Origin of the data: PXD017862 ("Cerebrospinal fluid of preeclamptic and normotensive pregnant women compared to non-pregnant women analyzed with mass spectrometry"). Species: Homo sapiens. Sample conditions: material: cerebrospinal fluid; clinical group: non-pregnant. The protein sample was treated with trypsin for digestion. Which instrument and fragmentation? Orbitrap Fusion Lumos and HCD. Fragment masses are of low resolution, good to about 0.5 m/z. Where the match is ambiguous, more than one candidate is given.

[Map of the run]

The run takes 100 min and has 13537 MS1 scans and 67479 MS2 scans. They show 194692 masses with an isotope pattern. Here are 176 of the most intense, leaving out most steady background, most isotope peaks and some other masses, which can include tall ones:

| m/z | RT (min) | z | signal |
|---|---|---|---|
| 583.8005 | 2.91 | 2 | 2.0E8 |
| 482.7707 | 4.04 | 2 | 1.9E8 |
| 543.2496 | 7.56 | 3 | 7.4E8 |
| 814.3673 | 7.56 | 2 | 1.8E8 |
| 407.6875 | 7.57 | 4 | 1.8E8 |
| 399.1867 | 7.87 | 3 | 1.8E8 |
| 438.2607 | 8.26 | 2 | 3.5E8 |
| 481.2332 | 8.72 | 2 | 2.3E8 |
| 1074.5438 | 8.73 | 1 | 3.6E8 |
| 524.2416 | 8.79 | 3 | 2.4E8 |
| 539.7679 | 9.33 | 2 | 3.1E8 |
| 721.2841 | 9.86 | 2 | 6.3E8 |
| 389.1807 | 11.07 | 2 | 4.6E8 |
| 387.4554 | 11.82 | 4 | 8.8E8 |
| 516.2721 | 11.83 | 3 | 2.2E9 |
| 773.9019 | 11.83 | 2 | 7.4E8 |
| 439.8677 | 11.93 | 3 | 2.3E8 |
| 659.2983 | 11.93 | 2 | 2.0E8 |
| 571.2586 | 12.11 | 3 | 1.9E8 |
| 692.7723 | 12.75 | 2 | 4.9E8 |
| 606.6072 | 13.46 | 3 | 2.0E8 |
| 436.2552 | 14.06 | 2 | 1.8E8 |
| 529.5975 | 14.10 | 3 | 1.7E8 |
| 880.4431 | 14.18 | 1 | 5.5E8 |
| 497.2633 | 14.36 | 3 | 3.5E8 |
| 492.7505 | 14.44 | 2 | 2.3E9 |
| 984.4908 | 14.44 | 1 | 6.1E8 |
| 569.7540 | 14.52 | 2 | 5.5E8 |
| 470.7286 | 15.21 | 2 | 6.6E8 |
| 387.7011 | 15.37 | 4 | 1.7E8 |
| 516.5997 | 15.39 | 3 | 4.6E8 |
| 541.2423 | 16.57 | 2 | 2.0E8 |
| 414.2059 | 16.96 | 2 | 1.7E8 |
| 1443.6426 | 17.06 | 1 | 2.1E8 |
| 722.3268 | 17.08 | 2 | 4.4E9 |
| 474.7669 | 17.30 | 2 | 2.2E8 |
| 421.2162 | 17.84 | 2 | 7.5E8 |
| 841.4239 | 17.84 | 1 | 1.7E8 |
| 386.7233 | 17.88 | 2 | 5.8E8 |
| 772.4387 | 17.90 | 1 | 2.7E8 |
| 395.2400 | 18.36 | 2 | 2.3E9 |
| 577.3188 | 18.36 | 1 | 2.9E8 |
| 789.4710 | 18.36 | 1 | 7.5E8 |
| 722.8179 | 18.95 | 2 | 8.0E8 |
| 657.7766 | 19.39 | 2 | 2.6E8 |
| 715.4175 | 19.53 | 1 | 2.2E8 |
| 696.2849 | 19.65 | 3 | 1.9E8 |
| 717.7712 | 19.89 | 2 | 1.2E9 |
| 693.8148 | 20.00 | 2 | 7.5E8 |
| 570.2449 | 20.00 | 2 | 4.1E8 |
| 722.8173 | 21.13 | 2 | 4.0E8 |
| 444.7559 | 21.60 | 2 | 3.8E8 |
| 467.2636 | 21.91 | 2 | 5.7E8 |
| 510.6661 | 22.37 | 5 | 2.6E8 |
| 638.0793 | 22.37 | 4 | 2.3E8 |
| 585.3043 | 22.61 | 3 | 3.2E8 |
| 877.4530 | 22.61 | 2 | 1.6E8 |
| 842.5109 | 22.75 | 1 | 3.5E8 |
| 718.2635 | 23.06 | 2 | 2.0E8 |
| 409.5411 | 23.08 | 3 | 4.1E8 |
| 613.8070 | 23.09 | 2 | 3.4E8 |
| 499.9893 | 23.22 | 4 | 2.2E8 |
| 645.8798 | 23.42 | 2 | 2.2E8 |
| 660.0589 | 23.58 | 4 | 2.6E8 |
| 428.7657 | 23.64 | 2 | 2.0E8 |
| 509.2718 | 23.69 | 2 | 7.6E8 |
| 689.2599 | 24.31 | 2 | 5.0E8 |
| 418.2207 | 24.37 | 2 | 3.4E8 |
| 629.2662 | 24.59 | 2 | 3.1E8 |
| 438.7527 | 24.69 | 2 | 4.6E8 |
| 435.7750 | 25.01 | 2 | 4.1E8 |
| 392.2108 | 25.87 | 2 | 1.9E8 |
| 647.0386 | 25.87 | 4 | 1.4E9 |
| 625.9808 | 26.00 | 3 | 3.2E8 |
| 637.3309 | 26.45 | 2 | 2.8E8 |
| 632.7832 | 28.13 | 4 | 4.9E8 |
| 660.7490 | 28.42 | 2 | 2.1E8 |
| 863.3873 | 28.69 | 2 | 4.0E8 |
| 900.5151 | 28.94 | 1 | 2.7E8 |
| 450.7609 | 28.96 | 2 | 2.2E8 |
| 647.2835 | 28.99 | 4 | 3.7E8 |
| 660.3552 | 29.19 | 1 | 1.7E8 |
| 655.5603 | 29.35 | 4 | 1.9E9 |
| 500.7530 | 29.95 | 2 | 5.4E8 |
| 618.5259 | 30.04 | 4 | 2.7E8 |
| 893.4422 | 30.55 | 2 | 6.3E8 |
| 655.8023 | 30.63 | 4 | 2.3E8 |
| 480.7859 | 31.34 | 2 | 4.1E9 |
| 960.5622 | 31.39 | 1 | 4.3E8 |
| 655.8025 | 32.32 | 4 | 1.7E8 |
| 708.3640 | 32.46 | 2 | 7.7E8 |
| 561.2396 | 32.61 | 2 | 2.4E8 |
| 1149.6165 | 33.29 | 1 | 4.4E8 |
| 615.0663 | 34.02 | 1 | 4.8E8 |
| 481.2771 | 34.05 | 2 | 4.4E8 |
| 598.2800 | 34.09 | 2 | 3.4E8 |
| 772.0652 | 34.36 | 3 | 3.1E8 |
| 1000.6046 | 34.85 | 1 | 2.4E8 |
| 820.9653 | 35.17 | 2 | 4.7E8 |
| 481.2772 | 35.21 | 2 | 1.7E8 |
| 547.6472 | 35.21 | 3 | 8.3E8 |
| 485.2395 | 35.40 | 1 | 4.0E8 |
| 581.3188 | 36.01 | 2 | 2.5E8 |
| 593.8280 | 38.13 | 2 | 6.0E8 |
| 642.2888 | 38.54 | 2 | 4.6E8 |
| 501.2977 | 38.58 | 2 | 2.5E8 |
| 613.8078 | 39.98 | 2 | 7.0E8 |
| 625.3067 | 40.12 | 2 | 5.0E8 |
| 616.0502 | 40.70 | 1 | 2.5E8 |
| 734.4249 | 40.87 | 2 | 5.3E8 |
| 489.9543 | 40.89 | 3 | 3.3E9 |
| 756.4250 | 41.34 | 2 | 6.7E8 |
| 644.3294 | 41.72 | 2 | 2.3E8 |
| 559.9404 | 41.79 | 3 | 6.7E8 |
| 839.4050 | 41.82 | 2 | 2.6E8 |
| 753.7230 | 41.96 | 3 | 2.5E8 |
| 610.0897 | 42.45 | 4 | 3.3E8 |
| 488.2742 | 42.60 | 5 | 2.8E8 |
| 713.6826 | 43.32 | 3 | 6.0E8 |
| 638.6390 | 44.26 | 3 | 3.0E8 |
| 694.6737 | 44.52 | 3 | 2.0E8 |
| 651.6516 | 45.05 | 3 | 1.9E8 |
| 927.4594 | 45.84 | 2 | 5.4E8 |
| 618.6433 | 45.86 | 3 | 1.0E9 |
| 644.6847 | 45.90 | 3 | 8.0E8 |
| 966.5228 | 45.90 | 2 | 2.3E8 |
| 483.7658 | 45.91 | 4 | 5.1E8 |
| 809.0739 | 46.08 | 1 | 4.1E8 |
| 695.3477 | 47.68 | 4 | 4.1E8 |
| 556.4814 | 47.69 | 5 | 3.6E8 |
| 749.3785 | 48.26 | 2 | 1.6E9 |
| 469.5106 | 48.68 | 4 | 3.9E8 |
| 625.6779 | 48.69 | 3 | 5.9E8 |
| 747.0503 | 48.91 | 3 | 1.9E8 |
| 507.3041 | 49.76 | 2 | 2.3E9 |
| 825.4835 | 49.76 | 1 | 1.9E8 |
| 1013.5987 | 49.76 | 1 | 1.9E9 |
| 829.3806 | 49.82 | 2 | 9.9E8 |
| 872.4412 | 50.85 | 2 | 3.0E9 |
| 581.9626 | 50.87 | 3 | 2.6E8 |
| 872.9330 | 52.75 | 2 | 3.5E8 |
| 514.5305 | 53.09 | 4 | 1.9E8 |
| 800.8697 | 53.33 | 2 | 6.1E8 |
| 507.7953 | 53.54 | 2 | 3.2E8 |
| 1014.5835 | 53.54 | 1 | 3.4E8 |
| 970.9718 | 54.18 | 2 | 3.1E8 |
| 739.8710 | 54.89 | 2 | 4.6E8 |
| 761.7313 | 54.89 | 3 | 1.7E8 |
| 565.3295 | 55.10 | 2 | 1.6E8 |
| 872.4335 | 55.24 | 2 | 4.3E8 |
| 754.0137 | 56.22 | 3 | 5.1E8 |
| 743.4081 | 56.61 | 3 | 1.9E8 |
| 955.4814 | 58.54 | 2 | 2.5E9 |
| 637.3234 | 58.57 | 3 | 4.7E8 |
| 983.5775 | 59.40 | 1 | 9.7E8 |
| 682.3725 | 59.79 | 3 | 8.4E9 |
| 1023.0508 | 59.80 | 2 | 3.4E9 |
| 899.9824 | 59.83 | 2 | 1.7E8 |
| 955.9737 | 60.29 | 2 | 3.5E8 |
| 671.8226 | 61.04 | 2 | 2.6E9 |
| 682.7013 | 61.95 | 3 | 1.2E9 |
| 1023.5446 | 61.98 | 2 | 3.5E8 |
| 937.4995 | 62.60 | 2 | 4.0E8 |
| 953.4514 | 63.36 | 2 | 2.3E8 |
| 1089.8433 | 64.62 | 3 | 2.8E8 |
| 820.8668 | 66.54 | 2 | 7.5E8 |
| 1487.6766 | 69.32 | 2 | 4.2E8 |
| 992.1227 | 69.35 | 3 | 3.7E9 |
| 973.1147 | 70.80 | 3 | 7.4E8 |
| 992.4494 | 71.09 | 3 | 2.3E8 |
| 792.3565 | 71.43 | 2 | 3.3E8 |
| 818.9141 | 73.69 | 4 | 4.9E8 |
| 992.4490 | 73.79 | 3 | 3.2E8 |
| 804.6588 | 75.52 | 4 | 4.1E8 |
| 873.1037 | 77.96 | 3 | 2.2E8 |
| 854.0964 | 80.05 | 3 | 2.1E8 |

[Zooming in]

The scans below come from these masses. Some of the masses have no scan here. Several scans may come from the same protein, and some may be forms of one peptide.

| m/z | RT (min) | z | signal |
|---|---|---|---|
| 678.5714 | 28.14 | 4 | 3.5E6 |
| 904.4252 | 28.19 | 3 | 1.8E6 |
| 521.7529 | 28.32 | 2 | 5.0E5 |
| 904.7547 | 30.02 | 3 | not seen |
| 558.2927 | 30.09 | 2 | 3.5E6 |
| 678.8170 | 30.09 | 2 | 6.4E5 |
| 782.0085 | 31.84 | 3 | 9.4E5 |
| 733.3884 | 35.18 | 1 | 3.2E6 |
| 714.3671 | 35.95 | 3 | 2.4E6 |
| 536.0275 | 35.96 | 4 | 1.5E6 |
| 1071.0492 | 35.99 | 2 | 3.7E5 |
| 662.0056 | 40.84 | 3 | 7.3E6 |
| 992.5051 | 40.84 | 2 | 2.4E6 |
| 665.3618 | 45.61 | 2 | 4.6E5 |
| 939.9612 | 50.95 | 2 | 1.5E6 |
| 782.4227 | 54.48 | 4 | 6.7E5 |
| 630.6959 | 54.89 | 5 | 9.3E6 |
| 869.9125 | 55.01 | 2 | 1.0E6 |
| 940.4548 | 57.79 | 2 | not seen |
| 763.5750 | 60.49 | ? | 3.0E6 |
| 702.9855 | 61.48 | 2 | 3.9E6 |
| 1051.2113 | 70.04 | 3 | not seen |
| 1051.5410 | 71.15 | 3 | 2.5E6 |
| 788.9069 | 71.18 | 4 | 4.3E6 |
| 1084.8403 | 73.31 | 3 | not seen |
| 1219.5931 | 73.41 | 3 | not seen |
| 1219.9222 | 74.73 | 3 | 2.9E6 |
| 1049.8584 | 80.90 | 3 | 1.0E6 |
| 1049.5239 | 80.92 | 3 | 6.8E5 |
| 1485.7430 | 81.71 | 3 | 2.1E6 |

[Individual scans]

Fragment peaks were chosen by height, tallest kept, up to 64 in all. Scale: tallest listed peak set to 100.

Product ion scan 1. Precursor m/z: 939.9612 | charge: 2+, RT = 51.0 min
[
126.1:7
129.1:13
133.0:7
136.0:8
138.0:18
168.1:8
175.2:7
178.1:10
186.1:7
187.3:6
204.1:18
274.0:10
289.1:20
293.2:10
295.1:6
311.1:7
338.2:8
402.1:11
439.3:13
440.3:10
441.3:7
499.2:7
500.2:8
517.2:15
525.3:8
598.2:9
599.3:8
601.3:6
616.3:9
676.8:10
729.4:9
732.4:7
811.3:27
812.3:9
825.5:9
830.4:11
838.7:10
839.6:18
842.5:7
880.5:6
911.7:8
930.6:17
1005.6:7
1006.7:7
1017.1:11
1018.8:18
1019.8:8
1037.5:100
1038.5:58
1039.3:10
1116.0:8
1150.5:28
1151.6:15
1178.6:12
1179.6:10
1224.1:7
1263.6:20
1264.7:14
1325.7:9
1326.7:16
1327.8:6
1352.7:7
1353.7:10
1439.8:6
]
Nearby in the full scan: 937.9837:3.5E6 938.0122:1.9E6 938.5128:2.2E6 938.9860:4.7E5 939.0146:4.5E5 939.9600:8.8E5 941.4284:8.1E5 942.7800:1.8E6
Ion assignments:
ion	m/z
y1	175.2
y4	440.3
y7	811.3
y9	1037.5
y10	1150.5
y11	1263.6
b2	289.1
b3	402.1
b4	517.2
b5	616.3
b6	729.4
b7	842.5
b12	1439.8
b4-18	499.2
b4-17	500.2
b5-18	598.2
b7-17	825.5
a1	133.0
y7 iso1	812.3
y9 iso1	1038.5
y10 iso1	1151.6
y11 iso1	1264.7
Putative peptide: C[Carbamidomethyl]QLDVLLPEPNC[Carbamidomethyl]PAPR 0.99
From: CCN family member 3 (CCN3, P48745)

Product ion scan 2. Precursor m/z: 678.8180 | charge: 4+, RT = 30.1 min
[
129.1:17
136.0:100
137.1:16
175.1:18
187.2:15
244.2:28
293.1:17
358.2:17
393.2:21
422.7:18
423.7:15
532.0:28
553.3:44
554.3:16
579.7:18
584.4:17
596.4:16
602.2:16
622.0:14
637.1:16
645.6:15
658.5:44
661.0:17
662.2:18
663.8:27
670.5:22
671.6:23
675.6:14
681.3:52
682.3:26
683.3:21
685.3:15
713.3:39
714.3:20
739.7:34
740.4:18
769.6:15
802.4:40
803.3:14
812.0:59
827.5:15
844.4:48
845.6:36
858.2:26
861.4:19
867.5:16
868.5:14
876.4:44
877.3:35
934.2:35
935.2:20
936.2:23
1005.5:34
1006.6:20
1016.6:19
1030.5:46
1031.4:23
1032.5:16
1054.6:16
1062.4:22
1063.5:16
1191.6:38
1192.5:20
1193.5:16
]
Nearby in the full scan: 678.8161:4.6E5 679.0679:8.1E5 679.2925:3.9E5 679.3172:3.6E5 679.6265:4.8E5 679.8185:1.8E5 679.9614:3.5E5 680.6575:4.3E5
Ion assignments:
ion	m/z
y2	244.2
y3^2	187.2
y6	740.4
y9	1054.6
y11^2	658.5
y12^2	739.7
y14^2	812.0
y15^2	876.4
y16^2	934.2
b5	584.4
y1-18	129.1
immonium Y	136.0
Putative peptide: IQKVDVYDEGSYTC[Carbamidomethyl]SVQTQ[Deamidated]HEPK 0.85; else IQKVDVYDEGSYTC[Carbamidomethyl]SVQ[Deamidated]TQHEPK 0.05
The site of the modification is ambiguous.
From: Limbic system-associated membrane protein (LSAMP, Q13449)

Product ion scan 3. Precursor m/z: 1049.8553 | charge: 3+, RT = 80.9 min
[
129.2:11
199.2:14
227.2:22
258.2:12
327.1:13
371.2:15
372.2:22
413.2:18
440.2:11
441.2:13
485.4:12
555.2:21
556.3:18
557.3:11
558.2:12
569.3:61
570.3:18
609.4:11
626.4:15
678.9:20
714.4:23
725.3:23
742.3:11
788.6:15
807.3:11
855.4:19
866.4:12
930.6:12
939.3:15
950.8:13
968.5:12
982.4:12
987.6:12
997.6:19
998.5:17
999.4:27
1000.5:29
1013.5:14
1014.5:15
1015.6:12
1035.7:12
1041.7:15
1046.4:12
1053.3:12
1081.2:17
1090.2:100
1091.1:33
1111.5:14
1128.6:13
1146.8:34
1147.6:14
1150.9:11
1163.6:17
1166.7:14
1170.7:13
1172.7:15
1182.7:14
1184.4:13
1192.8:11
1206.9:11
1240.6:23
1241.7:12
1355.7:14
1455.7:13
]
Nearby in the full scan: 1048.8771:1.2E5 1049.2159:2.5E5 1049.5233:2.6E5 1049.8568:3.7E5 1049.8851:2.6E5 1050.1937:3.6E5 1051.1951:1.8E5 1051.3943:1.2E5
Ion assignments:
ion	m/z
y3	441.2
y9	999.4
y10	1128.6
y12^2	678.9
y13	1455.7
y20^2	1090.2
y21^2	1146.8
y22^2	1182.7
b2	227.2
b4	413.2
b8	855.4
b9	968.5
y9-17	982.4
y10-17	1111.5
b11-17	1163.6
a2	199.2
Putative peptide: LIADAWNAIPDNLDAVVDLQ[Deamidated]GGGHSYFFK 0.55; else LIADAWNAIPDNLDAVVDLQGGGHSYFFK at M+1 0.15; else something else 0.30
A deamidated peptide is hard to tell from a heavier isotope of the unmodified one.
From: 72 kDa type IV collagenase (MMP2, P08253), if the peptide is right

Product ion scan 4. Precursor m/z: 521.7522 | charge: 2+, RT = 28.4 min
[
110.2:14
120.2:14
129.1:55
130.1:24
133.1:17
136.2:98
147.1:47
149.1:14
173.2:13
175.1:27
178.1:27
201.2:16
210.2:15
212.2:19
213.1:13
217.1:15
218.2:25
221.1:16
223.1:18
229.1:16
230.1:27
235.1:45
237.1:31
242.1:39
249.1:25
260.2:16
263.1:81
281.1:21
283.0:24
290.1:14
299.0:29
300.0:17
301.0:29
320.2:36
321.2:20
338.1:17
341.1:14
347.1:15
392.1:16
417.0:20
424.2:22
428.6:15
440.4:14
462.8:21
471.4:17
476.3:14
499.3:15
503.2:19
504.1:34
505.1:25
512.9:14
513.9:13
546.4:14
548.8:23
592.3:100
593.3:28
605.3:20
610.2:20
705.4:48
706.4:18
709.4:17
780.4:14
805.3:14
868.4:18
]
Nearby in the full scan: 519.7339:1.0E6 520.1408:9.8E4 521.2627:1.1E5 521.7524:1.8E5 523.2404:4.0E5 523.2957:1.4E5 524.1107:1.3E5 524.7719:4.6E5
Ion assignments:
ion	m/z
y3	392.1
y5	592.3
y6	705.4
b3	338.1
b3-18	320.2
a2	147.1
b2 or y1	175.1
y7 or b8	868.4
precursor-18^2	512.9
immonium Y	136.2
y5 iso1	593.3
y6 iso1	706.4
Putative peptide: SSYISICNR 0.99
From: GDNF family receptor alpha-2 (GFRA2, O00451)

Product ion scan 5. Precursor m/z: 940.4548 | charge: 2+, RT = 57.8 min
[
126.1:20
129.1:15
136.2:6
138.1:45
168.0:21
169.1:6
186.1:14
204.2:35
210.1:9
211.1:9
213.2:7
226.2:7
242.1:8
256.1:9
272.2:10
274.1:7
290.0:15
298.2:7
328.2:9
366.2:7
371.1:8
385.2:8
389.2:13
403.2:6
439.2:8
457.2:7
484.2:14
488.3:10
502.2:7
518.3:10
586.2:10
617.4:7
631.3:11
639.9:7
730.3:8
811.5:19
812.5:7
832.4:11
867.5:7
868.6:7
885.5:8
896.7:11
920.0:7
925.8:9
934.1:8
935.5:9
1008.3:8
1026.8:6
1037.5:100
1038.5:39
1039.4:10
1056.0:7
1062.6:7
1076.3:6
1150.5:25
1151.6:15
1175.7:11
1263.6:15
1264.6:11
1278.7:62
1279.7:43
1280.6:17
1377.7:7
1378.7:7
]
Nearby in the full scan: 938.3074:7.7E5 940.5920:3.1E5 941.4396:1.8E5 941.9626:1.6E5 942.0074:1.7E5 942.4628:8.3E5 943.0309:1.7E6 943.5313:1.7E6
Relative to scan 1, this peptide measures about 0.99 Da heavier. The peaks in common include scan 1's y7, y9, y10 and y11.
Ion assignments:
ion	m/z
y2	272.2
y7	811.5
y9	1037.5
y10	1150.5
y11	1263.6
b2	290.0
b3	403.2
b4	518.3
b5	617.4
b6	730.3
b11	1280.6
b3-18	385.2
y7 iso1	812.5
y9 iso1	1038.5
y10 iso1	1151.6
y11 iso1	1264.6
Putative peptide: C[Carbamidomethyl]Q[Deamidated]LDVLLPEPNC[Carbamidomethyl]PAPR 0.99
From: CCN family member 3 (CCN3, P48745)

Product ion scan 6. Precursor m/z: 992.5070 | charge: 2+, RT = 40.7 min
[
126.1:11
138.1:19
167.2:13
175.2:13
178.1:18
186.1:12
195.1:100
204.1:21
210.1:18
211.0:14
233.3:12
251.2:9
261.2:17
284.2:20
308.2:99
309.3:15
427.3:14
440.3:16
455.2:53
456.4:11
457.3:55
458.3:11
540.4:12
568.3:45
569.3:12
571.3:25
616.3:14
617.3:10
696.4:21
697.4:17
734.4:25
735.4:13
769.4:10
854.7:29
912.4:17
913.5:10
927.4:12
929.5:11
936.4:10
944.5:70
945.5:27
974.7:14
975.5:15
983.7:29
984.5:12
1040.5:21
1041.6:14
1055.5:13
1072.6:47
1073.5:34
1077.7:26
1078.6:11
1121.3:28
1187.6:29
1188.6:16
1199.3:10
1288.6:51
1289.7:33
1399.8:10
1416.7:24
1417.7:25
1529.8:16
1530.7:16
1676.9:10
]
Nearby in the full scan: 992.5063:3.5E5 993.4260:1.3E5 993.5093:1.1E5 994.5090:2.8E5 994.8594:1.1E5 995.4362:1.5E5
Ion assignments:
ion	m/z
y1	175.2
y4	457.3
y5	571.3
y6	734.4
y8	944.5
y9	1072.6
y10	1187.6
y11	1288.6
y12	1416.7
y13	1529.8
y14	1676.9
b2	195.1
b3	308.2
b4	455.2
b5	568.3
b6	696.4
b8	912.4
b9	1040.5
y4-17	440.3
y8-17	927.4
y9-17	1055.5
b2-17	178.1
a2	167.2
a4	427.3
a5	540.4
a7	769.4
precursor-18^2	983.7
b4 iso1	456.4
y4 iso1	458.3
b5 iso1	569.3
y6 iso1	735.4
b8 iso1	913.5
y8 iso1	945.5
b9 iso1	1041.6
y9 iso1	1073.5
y10 iso1	1188.6
y11 iso1	1289.7
y12 iso1	1417.7
y13 iso1	1530.7
Putative peptide: GHLFLQTDQPIYNPGQR 0.99
From: Complement C4-A (C4A, P0C0L4) (or a close relative)

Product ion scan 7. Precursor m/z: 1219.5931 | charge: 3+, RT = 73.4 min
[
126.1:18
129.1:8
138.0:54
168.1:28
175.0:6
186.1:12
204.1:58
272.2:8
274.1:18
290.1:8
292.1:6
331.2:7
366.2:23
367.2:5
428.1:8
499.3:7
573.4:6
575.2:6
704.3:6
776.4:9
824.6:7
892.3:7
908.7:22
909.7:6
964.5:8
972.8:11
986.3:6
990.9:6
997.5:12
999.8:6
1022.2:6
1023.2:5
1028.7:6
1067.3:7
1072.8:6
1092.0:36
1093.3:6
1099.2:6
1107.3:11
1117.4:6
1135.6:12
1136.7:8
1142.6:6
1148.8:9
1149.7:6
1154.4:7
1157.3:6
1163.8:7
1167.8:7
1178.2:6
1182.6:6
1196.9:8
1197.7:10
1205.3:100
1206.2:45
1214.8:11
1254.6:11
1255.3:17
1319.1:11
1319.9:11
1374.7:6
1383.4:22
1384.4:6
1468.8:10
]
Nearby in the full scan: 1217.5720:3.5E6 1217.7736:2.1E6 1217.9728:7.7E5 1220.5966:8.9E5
Ion assignments:
ion	m/z
y1	175.0
y2	331.2
y7	997.5
y7^2	499.3
y13^2	824.6
y15^2	908.7
y16^2	972.8
y19^2	1107.3
y21^2	1205.3
y22^2	1254.6
y23^2	1319.1
y24^2	1383.4
b2	290.1
b8	892.3
b2-18	272.2
b4-18	428.1
b6-18	704.3
b23-18^2	1182.6
Putative peptide: EC[Carbamidomethyl]VGFEAVQEVPVGLVQPASATLYDYYNPERR 0.90
From: Complement C4-A (C4A, P0C0L4) (or a close relative)

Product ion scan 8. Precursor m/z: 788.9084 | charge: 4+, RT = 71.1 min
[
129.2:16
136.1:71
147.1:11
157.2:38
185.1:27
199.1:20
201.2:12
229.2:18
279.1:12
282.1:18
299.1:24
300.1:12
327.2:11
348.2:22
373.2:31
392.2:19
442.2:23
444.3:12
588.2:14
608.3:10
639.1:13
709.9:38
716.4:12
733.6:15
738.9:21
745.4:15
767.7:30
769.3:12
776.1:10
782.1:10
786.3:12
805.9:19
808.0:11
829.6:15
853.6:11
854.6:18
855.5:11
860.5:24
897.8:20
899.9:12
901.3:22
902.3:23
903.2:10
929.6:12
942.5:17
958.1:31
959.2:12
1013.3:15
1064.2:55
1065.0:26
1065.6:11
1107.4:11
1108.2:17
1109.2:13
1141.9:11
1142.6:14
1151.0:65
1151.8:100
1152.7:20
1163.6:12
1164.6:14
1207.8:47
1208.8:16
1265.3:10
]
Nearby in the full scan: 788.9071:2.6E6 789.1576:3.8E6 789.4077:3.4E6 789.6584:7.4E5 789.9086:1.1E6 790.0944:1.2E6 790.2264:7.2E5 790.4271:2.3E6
Ion assignments:
ion	m/z
y1	147.1
y3	373.2
y4	444.3
y7	745.4
y8	860.5
y17^2	958.1
y19^2	1064.2
y19^3	709.9
y20^3	738.9
y21^2	1151.0
y21^3	767.7
y22^2	1207.8
b2	185.1
b3	348.2
y1-18	129.2
a2	157.2
b5-18 or y11^2	608.3
immonium Y	136.1
Putative peptide: ALYYDLISSPDIHGTYKELLDTVTAPQ[Deamidated]K 0.95
From: Pigment epithelium-derived factor (SERPINF1, P36955)

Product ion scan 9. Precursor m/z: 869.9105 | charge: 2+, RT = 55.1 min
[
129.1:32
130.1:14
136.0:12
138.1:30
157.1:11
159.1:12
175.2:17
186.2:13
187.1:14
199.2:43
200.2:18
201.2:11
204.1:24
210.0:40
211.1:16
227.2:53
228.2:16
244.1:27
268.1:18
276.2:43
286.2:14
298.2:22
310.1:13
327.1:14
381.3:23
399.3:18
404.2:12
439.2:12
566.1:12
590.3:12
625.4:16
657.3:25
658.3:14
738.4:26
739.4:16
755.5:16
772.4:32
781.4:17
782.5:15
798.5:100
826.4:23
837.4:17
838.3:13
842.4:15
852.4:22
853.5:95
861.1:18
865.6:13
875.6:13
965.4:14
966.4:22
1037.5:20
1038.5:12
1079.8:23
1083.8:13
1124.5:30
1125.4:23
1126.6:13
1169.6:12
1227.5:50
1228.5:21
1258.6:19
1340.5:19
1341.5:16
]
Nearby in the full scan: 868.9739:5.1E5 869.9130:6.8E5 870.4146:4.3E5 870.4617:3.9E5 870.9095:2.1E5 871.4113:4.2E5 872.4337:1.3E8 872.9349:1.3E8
Ion assignments:
ion	m/z
y2	204.1
y4	404.2
y7	738.4
y8	837.4
y9	966.4
y10	1037.5
y11	1124.5
y12	1227.5
y13	1340.5
b2	227.2
b3	298.2
b4	399.3
y1-18	129.1
y2-18	186.2
y2-17	187.1
b4-18	381.3
a2	199.2
precursor-18^2	861.1
y10 iso1	1038.5
y11 iso1	1125.4
y12 iso1	1228.5
y13 iso1	1341.5
Putative peptide: LLATLCSAEVCQCAEGK 0.99
From: Complement C4-A (C4A, P0C0L4) (or a close relative)

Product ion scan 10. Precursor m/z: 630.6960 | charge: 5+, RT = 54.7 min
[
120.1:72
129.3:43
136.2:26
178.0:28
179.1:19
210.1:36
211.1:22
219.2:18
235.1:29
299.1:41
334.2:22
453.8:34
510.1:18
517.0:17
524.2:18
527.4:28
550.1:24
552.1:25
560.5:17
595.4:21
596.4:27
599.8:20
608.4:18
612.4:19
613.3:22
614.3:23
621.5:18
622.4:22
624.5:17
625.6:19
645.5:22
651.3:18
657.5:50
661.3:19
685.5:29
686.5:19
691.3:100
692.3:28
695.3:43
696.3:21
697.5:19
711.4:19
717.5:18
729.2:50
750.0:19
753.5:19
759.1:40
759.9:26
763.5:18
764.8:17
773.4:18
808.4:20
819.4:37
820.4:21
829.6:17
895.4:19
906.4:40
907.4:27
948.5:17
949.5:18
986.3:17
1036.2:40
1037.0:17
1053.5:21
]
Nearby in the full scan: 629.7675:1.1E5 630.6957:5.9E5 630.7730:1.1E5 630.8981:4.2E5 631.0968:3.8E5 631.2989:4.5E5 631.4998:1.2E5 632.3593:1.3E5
Ion assignments: -
Putative peptide: not identified

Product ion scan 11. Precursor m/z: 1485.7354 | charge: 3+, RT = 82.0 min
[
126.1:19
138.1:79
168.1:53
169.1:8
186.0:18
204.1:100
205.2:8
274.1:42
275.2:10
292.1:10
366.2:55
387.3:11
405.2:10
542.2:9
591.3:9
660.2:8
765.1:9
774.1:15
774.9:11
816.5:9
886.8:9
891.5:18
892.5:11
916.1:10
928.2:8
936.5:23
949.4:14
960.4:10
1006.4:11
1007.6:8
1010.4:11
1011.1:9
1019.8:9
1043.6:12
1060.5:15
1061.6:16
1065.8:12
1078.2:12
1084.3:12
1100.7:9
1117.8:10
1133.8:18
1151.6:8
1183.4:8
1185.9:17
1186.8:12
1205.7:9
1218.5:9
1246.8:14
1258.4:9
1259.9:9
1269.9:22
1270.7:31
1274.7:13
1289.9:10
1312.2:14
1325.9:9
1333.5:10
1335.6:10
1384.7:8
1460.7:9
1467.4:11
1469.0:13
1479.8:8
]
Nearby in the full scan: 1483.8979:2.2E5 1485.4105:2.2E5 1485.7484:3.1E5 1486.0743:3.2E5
Ion assignments:
ion	m/z
y3	387.3
y7	891.5
y8	1019.8
y9	1133.8
y10	1246.8
y12^2	774.1
y15^2	936.5
y19^2	1185.9
y21^2	1269.9
b4	405.2
b5	591.3
b8	949.4
b9	1006.4
b20^2	1007.6
b10-17 or y17^2	1060.5
b24^2 or b12-17	1218.5
y7 iso1	892.5
Putative peptide: AGFEWNEDGAGTTPSPGLQ[Deamidated]PAHLTFPLDYHLNQPFIFVLR at M+1 0.85; else something else 0.15
From: Pigment epithelium-derived factor (SERPINF1, P36955)

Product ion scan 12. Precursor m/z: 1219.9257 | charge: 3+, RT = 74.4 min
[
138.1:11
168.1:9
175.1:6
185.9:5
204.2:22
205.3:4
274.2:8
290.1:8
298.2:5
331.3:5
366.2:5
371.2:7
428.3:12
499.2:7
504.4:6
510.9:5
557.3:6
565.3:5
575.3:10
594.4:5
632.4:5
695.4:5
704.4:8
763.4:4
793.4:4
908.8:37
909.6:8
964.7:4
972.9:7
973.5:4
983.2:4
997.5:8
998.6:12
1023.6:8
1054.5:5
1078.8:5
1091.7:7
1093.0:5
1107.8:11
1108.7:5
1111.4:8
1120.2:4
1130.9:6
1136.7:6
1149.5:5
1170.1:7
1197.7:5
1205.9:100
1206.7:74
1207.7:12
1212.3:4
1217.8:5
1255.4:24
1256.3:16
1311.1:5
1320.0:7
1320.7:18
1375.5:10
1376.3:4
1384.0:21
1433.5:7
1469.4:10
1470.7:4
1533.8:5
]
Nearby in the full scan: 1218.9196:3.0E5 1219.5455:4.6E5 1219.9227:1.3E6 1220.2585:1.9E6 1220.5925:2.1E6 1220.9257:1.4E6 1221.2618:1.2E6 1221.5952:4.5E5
Ion assignments:
ion	m/z
y1	175.1
y2	331.3
y4	557.3
y7	997.5
y7^2	499.2
y15^2	908.8
y16^2	972.9
y19^2	1107.8
y21^2	1205.9
y22^2	1255.4
y24^2	1384.0
y25^2	1433.5
b2	290.1
b7	793.4
b10	1149.5
y24-17^2	1375.5
b3-18	371.2
b4-18	428.3
b6-18	704.4
b5-18 or b10^2	575.3
Putative peptide: EC[Carbamidomethyl]VGFEAVQEVPVGLVQ[Deamidated]PASATLYDYYNPERR 0.20; else EC[Carbamidomethyl]VGFEAVQEVPVGLVQPASATLYDYYN[Deamidated]PERR 0.15; else something else 0.65
The site of the modification is ambiguous.
From: Complement C4-A (C4A, P0C0L4) (or a close relative), if the peptide is right

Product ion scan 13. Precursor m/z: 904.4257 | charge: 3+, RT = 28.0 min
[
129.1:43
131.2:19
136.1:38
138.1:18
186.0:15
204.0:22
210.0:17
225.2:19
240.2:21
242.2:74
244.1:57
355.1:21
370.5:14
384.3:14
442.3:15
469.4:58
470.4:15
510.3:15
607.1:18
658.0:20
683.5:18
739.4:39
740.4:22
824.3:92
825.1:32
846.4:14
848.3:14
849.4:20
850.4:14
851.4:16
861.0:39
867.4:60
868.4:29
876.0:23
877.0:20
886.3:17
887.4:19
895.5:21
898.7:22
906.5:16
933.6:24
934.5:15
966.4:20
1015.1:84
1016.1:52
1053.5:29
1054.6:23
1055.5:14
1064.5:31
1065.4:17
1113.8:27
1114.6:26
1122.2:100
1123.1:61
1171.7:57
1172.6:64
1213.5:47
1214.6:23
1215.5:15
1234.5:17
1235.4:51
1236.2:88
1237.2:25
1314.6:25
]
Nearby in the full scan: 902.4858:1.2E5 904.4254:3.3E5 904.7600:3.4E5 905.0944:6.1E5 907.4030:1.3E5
Ion assignments:
ion	m/z
y2	244.1
y4	510.3
y7	867.4
y8	966.4
y9	1053.5
y10	1213.5
y11	1314.6
y11^2	658.0
y15^2	876.0
y16^2	933.6
y17^2	1015.1
y18^2	1064.5
y19^2	1122.2
y20^2	1171.7
y21^2	1235.4
y21^3	824.3
b2	242.2
b3^2	186.0
b4	469.4
b6	683.5
b7	846.4
y1-18	129.1
y3-18	355.1
y7-18	849.4
y6^2 or b3	370.5
y6 or y12^2	739.4
b11 or b21^2	1234.5
precursor-18^3	898.7
immonium Y	136.1
b4 iso1	470.4
y7-18 iso1	850.4
y7 iso1	868.4
y9 iso1	1054.6
y10 iso1	1214.6
Putative peptide: IQKVDVYDEGSYTC[Carbamidomethyl]SVQTQHEPK 0.99
From: Limbic system-associated membrane protein (LSAMP, Q13449)

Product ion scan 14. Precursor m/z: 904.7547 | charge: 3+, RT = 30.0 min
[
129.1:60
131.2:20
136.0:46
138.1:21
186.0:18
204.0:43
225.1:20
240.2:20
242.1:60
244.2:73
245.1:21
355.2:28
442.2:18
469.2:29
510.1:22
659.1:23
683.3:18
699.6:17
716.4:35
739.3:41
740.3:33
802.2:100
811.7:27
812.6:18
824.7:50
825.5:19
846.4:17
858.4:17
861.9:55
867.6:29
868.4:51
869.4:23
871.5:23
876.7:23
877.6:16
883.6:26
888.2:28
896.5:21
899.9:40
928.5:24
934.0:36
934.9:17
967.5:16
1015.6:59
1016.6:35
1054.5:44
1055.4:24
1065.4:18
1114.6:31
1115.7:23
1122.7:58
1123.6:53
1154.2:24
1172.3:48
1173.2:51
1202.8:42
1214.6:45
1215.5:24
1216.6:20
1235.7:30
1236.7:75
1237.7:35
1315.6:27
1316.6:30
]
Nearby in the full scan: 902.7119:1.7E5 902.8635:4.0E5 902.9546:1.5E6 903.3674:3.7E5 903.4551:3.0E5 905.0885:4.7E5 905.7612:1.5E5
The same neutral mass as scan 2, at another charge and at about the same time. A modification may sit on another residue here, which would move the fragments between the two sites. The peaks in common include that scan's y2, y9, y15^2 and y16^2.
Ion assignments:
ion	m/z
y2	244.2
y6	739.3
y7	868.4
y8	967.5
y9	1054.5
y10	1214.6
y11	1315.6
y15^2	876.7
y16^2	934.0
y17^2	1015.6
y18^2	1065.4
y19^2	1122.7
y20^2	1172.3
y21^3	824.7
b2	242.1
b4	469.2
b6	683.3
b7	846.4
b12^2	699.6
y1-18	129.1
y3-18	355.2
b2-17	225.1
immonium Y	136.0
y7 iso1	869.4
y9 iso1	1055.4
y10 iso1	1215.5
Putative peptide: IQKVDVYDEGSYTC[Carbamidomethyl]SVQ[Deamidated]TQHEPK 0.70; else IQKVDVYDEGSYTC[Carbamidomethyl]SVQTQ[Deamidated]HEPK 0.30
The site of the modification is ambiguous.
From: Limbic system-associated membrane protein (LSAMP, Q13449)

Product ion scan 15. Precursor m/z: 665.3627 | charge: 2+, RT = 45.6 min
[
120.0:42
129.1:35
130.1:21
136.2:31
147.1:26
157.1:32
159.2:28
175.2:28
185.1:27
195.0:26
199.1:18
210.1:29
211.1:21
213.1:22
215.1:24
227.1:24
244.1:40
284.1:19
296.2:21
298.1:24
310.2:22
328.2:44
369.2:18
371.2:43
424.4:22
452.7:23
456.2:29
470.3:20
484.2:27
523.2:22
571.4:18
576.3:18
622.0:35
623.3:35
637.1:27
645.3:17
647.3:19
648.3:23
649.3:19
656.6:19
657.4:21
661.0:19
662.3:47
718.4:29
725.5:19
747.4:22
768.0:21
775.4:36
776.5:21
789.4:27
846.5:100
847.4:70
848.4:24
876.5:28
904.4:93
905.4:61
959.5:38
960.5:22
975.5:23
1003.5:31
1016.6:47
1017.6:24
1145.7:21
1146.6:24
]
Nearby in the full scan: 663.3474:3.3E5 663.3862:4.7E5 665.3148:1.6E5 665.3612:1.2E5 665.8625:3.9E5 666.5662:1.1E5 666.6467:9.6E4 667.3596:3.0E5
Ion assignments:
ion	m/z
y1	175.2
y4	470.3
y5	571.4
y6	718.4
y7	789.4
y8	846.5
y9	959.5
y10	1016.6
y11	1145.7
y12^2	622.0
b2	185.1
b4	371.2
b5	484.2
b3-18	296.2
b6-18	523.2
a2	157.1
a5	456.2
precursor-18^2	656.6
immonium F	120.0
y8 iso1	847.4
y9 iso1	960.5
y10 iso1	1017.6
Putative peptide: SPQ[Deamidated]GLGAFTPVVR 0.99
From: Receptor-type tyrosine-protein phosphatase S (PTPRS, Q13332)

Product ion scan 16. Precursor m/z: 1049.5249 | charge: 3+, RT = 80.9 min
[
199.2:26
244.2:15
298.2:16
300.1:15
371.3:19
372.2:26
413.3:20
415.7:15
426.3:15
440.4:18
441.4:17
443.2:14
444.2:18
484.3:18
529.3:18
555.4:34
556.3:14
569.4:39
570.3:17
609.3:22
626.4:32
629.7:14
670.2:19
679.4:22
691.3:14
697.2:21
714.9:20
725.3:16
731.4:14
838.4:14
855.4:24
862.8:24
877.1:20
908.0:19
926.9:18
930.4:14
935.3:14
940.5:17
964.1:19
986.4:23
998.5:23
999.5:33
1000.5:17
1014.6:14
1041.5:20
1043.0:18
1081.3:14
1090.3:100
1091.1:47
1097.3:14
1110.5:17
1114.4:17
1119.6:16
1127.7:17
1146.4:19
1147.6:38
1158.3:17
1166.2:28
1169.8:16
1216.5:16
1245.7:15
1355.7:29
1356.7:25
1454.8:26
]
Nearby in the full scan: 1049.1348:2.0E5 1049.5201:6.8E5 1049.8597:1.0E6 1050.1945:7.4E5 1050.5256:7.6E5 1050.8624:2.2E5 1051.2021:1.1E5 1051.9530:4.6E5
Ion assignments:
ion	m/z
y5	691.3
y7^2	443.2
y9	999.5
y10	1127.7
y12	1355.7
y13	1454.8
y17^2	926.9
y19^2	1041.5
y20^2	1090.3
b3	298.2
b4	413.3
b5	484.3
b8	855.4
y10-17	1110.5
a2	199.2
y9 iso1	1000.5
y12 iso1	1356.7
Putative peptide: LIADAWNAIPDNLDAVVDLQGGGHSYFFK 0.99
From: 72 kDa type IV collagenase (MMP2, P08253)

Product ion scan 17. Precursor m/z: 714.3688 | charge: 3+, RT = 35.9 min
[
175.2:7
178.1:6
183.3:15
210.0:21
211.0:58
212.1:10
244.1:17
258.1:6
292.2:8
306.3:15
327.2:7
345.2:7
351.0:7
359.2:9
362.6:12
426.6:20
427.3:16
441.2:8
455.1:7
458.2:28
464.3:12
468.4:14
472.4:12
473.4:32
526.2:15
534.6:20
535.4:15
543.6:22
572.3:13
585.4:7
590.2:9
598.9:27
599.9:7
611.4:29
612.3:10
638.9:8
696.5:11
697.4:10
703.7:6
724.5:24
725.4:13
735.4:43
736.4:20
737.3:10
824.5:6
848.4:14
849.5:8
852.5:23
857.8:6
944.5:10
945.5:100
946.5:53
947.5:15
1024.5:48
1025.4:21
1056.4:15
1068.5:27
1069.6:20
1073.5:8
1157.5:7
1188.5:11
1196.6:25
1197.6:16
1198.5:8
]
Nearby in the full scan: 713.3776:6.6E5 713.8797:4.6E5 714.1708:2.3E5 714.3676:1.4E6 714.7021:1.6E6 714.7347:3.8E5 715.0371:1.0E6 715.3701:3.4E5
Ion assignments:
ion	m/z
y1	175.2
y4	458.2
y5	572.3
y6	735.4
y7	848.4
y8	945.5
y8^2	473.4
y9	1073.5
y10	1188.5
b4	464.3
b5	611.4
b5^2	306.3
b6	724.5
b7	852.5
b9	1068.5
b10	1196.6
b10^2	598.9
y4-17	441.2
a7	824.5
b5 iso1	612.3
b6 iso1	725.4
y6 iso1	736.4
y7 iso1	849.5
y8 iso1	946.5
b9 iso1	1069.6
b10 iso1	1197.6
Putative peptide: RGHLFLQTDQPIYNPGQ[Deamidated]R 0.95
From: Complement C4-A (C4A, P0C0L4) (or a close relative)

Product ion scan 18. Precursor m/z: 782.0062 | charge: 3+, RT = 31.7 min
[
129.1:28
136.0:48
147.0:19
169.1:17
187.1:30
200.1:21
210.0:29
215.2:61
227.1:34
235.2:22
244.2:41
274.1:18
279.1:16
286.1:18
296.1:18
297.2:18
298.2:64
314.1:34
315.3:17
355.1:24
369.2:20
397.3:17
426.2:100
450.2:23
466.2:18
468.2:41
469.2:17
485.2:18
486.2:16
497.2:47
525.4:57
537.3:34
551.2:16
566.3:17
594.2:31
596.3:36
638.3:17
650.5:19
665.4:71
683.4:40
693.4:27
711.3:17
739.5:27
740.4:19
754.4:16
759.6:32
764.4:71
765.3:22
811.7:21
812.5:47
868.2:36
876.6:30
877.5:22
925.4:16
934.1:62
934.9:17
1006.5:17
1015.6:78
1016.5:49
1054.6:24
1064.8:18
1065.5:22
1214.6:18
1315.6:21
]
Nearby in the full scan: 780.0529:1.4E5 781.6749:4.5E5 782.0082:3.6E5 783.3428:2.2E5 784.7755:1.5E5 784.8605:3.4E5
Ion assignments:
ion	m/z
y1	147.0
y2	244.2
y5	638.3
y6	739.5
y9	1054.6
y10	1214.6
y11	1315.6
y14^2	811.7
y15^2	876.6
y16^2	934.1
y17^2	1015.6
y18^2	1064.8
b2	215.2
b3	314.1
y1-18	129.1
y3-18	355.1
y17-18^2	1006.5
b3-18	296.1
a3	286.1
a6	693.4
a2 or y3^2	187.1
immonium Y	136.0
Putative peptide: VDVYDEGSYTC[Carbamidomethyl]SVQ[Deamidated]TQHEPK at M+1 0.70; else VDVYDEGSYTC[Carbamidomethyl]SVQTQ[Deamidated]HEPK at M+1 0.15
From: Limbic system-associated membrane protein (LSAMP, Q13449)

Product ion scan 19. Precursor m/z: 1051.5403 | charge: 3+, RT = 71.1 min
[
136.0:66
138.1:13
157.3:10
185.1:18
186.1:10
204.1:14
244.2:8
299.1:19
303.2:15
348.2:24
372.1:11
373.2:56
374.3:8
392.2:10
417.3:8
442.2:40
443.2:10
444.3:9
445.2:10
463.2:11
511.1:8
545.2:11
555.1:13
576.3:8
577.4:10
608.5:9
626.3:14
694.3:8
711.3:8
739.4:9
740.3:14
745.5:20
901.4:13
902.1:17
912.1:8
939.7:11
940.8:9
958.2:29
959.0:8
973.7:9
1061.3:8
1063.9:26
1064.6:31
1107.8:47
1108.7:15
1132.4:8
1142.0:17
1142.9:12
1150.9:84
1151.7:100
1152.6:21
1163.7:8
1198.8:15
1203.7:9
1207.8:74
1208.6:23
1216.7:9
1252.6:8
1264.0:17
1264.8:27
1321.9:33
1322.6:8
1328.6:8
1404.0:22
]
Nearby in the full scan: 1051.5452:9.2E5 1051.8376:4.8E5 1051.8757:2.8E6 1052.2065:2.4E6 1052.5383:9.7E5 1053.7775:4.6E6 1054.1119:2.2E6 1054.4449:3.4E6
Same neutral mass as scan 8, in a different charge state and at about the same time. Recurring here: scan 8's b2, b3, y3, y7, y17^2, y21^2 and y22^2.
Ion assignments:
ion	m/z
y3	373.2
y5	545.2
y7	745.5
y9	973.7
y16^2	901.4
y17^2	958.2
y20^2	1107.8
y21^2	1150.9
y22^2	1207.8
y24^2	1321.9
b2	185.1
b3	348.2
b5	626.3
b6	739.4
a2	157.3
y11^2 or b5-18	608.5
immonium Y	136.0
y3 iso1	374.3
Putative peptide: ALYYDLISSPDIHGTYKELLDTVTAPQ[Deamidated]K 0.75; else something else 0.25
From: Pigment epithelium-derived factor (SERPINF1, P36955), if the peptide is right

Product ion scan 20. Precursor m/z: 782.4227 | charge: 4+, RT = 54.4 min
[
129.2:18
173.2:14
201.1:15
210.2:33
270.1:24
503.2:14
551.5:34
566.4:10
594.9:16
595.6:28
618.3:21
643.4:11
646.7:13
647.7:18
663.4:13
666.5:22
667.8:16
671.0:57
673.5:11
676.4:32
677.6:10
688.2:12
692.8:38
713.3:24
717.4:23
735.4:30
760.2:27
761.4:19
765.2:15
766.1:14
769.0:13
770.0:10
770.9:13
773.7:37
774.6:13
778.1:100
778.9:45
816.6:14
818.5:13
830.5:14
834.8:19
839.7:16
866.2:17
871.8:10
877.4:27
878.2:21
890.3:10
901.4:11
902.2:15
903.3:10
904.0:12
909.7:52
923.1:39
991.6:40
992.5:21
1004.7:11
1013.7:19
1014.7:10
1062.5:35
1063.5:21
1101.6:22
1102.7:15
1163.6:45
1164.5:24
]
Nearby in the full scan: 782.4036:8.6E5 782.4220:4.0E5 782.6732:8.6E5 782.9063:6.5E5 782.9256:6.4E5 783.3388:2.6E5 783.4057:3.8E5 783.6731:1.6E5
Ion assignments:
ion	m/z
y7	818.5
y9	1101.6
y9^2	551.5
y10^2	594.9
y11^2	663.4
y22^3	834.8
y23^3	877.4
y24^3	923.1
b14^2	760.2
b15^2	816.6
b16^2	866.2
b17^2	901.4
b19^2	1013.7
b19^3	676.4
b20^2	1062.5
b9-17	991.6
y8 or b19-18^2	1004.7
precursor-18^4	778.1
b9-17 iso1	992.5
y9 iso1	1102.7
Putative peptide: SCGLHQLLRGPEVQLVAHSPWLKDSLSR 0.90
From: Complement C4-A (C4A, P0C0L4) (or a close relative)

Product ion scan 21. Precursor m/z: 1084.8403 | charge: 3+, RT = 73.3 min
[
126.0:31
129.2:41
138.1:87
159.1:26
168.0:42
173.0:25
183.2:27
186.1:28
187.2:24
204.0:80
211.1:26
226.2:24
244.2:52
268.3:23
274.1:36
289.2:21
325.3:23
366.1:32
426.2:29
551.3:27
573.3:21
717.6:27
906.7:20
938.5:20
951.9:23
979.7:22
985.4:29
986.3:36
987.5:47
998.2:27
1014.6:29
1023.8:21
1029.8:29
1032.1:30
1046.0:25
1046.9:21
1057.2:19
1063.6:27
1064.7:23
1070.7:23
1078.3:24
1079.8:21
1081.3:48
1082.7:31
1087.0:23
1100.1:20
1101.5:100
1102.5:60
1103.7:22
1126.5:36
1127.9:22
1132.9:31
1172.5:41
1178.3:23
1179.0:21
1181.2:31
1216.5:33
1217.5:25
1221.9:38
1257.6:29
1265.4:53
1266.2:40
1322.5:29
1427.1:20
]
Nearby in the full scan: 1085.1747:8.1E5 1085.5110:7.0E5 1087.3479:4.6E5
Ion assignments:
ion	m/z
y2	289.2
y3	426.2
y4	573.3
y9	1101.5
y9^2	551.3
y10	1216.5
y20^2	1178.3
y21^2	1221.9
y22^2	1265.4
y23^2	1322.5
y25^2	1427.1
y25^3	951.9
b3	244.2
b14	1257.6
b3-18	226.2
a2	129.2
y9 iso1	1102.5
y10 iso1	1217.5
Putative peptide: GVSVGPILSSSASDIFC[Carbamidomethyl]DN[Deamidated]EN[Deamidated]GPNFLFHNR 0.50; else GVSVGPILSSSASDIFC[Carbamidomethyl]DNEN[Deamidated]GPN[Deamidated]FLFHNR 0.25; else GVSVGPILSSSASDIFC[Carbamidomethyl]DNENGPN[Deamidated]FLFHNR at M+1 0.10; else something else 0.15
From: Cartilage acidic protein 1 (CRTAC1, Q9NQ79)

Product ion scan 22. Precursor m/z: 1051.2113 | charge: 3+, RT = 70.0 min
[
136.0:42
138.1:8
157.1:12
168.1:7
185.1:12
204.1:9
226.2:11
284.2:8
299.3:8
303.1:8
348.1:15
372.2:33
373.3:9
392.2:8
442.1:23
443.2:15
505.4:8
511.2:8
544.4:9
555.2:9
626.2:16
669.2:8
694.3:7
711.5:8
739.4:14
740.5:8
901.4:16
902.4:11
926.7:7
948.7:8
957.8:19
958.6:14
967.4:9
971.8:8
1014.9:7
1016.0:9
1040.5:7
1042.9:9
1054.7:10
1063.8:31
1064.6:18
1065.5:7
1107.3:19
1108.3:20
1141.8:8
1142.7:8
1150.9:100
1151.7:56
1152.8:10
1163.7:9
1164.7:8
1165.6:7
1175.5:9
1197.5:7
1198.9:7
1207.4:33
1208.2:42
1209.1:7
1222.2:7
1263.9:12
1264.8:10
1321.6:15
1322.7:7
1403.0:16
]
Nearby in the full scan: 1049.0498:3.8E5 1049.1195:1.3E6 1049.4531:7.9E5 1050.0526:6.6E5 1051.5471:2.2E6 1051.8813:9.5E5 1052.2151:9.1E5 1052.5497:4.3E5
Compared with scan 8, this peptide measures about 0.99 Da lighter. Recurring here: that scan's b2, b3, y17^2, y19^2, y21^2 and y22^2.
Ion assignments:
ion	m/z
y2^2	138.1
y3	372.2
y4	443.2
y5	544.4
y16^2	901.4
y17^2	957.8
y18^2	1014.9
y19^2	1063.8
y20^2	1107.3
y21^2	1150.9
y22^2	1207.4
y23^2	1263.9
y24^2	1321.6
y25^2	1403.0
b2	185.1
b3	348.1
b4	511.2
b5	626.2
b6	739.4
y17-18^2	948.7
y19-18^2	1054.7
b2-17	168.1
a2	157.1
immonium Y	136.0
y3 iso1	373.3
b6 iso1	740.5
Putative peptide: ALYYDLISSPDIHGTYKELLDTVTAPQK 0.99
From: Pigment epithelium-derived factor (SERPINF1, P36955)

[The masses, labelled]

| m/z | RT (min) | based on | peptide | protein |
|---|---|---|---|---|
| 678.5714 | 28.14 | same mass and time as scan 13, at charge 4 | IQKVDVYDEGSYTC[Carbamidomethyl]SVQTQHEPK | LSAMP |
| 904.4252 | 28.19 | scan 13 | IQKVDVYDEGSYTC[Carbamidomethyl]SVQTQHEPK | LSAMP |
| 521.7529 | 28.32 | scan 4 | SSYISICNR | GFRA2 |
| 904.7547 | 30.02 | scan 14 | IQKVDVYDEGSYTC[Carbamidomethyl]SVQ[Deamidated]TQHEPK (site uncertain) | LSAMP |
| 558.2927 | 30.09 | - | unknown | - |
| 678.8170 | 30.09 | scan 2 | IQKVDVYDEGSYTC[Carbamidomethyl]SVQTQ[Deamidated]HEPK (site uncertain) | LSAMP |
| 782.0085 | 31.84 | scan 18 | VDVYDEGSYTC[Carbamidomethyl]SVQ[Deamidated]TQHEPK at M+1 (uncertain) | LSAMP |
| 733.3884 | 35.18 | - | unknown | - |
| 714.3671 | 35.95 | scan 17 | RGHLFLQTDQPIYNPGQ[Deamidated]R | C4A (or a close relative) |
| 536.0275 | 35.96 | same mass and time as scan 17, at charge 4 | RGHLFLQTDQPIYNPGQ[Deamidated]R | C4A (or a close relative) |
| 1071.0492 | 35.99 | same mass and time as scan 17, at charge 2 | RGHLFLQTDQPIYNPGQ[Deamidated]R | C4A (or a close relative) |
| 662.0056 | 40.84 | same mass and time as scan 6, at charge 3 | GHLFLQTDQPIYNPGQR | C4A (or a close relative) |
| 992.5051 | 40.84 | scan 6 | GHLFLQTDQPIYNPGQR | C4A (or a close relative) |
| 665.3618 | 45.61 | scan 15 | SPQ[Deamidated]GLGAFTPVVR | PTPRS |
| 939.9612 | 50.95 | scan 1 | C[Carbamidomethyl]QLDVLLPEPNC[Carbamidomethyl]PAPR | CCN3 |
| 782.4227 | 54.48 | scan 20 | SCGLHQLLRGPEVQLVAHSPWLKDSLSR | C4A (or a close relative) |
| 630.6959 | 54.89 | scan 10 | unknown | - |
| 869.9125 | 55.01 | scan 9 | LLATLCSAEVCQCAEGK | C4A (or a close relative) |
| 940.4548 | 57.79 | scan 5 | C[Carbamidomethyl]Q[Deamidated]LDVLLPEPNC[Carbamidomethyl]PAPR | CCN3 |
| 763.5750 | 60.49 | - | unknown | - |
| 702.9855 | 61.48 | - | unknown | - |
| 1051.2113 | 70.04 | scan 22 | ALYYDLISSPDIHGTYKELLDTVTAPQK | SERPINF1 |
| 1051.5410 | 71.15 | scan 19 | ALYYDLISSPDIHGTYKELLDTVTAPQ[Deamidated]K (uncertain) | SERPINF1, if the peptide is right |
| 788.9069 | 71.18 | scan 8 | ALYYDLISSPDIHGTYKELLDTVTAPQ[Deamidated]K | SERPINF1 |
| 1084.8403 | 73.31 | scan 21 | GVSVGPILSSSASDIFC[Carbamidomethyl]DN[Deamidated]EN[Deamidated]GPNFLFHNR (modification uncertain) | CRTAC1 |
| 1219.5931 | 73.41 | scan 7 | EC[Carbamidomethyl]VGFEAVQEVPVGLVQPASATLYDYYNPERR | C4A (or a close relative) |
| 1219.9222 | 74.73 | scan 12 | EC[Carbamidomethyl]VGFEAVQEVPVGLVQ[Deamidated]PASATLYDYYNPERR (only a guess) | C4A (or a close relative), if the peptide is right |
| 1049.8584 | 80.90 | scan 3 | LIADAWNAIPDNLDAVVDLQ[Deamidated]GGGHSYFFK (uncertain) | MMP2, if the peptide is right |
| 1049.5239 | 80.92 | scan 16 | LIADAWNAIPDNLDAVVDLQGGGHSYFFK | MMP2 |
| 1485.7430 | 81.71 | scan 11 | AGFEWNEDGAGTTPSPGLQ[Deamidated]PAHLTFPLDYHLNQPFIFVLR at M+1 | SERPINF1 |

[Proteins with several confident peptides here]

- Scans 2, 13, 14 and 18: 2 peptides of Limbic system-associated membrane protein (LSAMP, Q13449). These scans cover residues 98-120 of its 338 residues.
- Scans 6, 7, 9, 17 and 20: 5 peptides of Complement C4-A (C4A, P0C0L4). These scans cover residues 96-123, 138-155, 1534-1565 and 1578-1594 of its 1744 residues. Each could also come from a close relative. Scan 12 may belong here too.
- Scans 8, 11 and 22: 2 peptides of Pigment epithelium-derived factor (SERPINF1, P36955). These scans cover residues 107-134 and 360-399 of its 418 residues. Scan 19 may belong here too.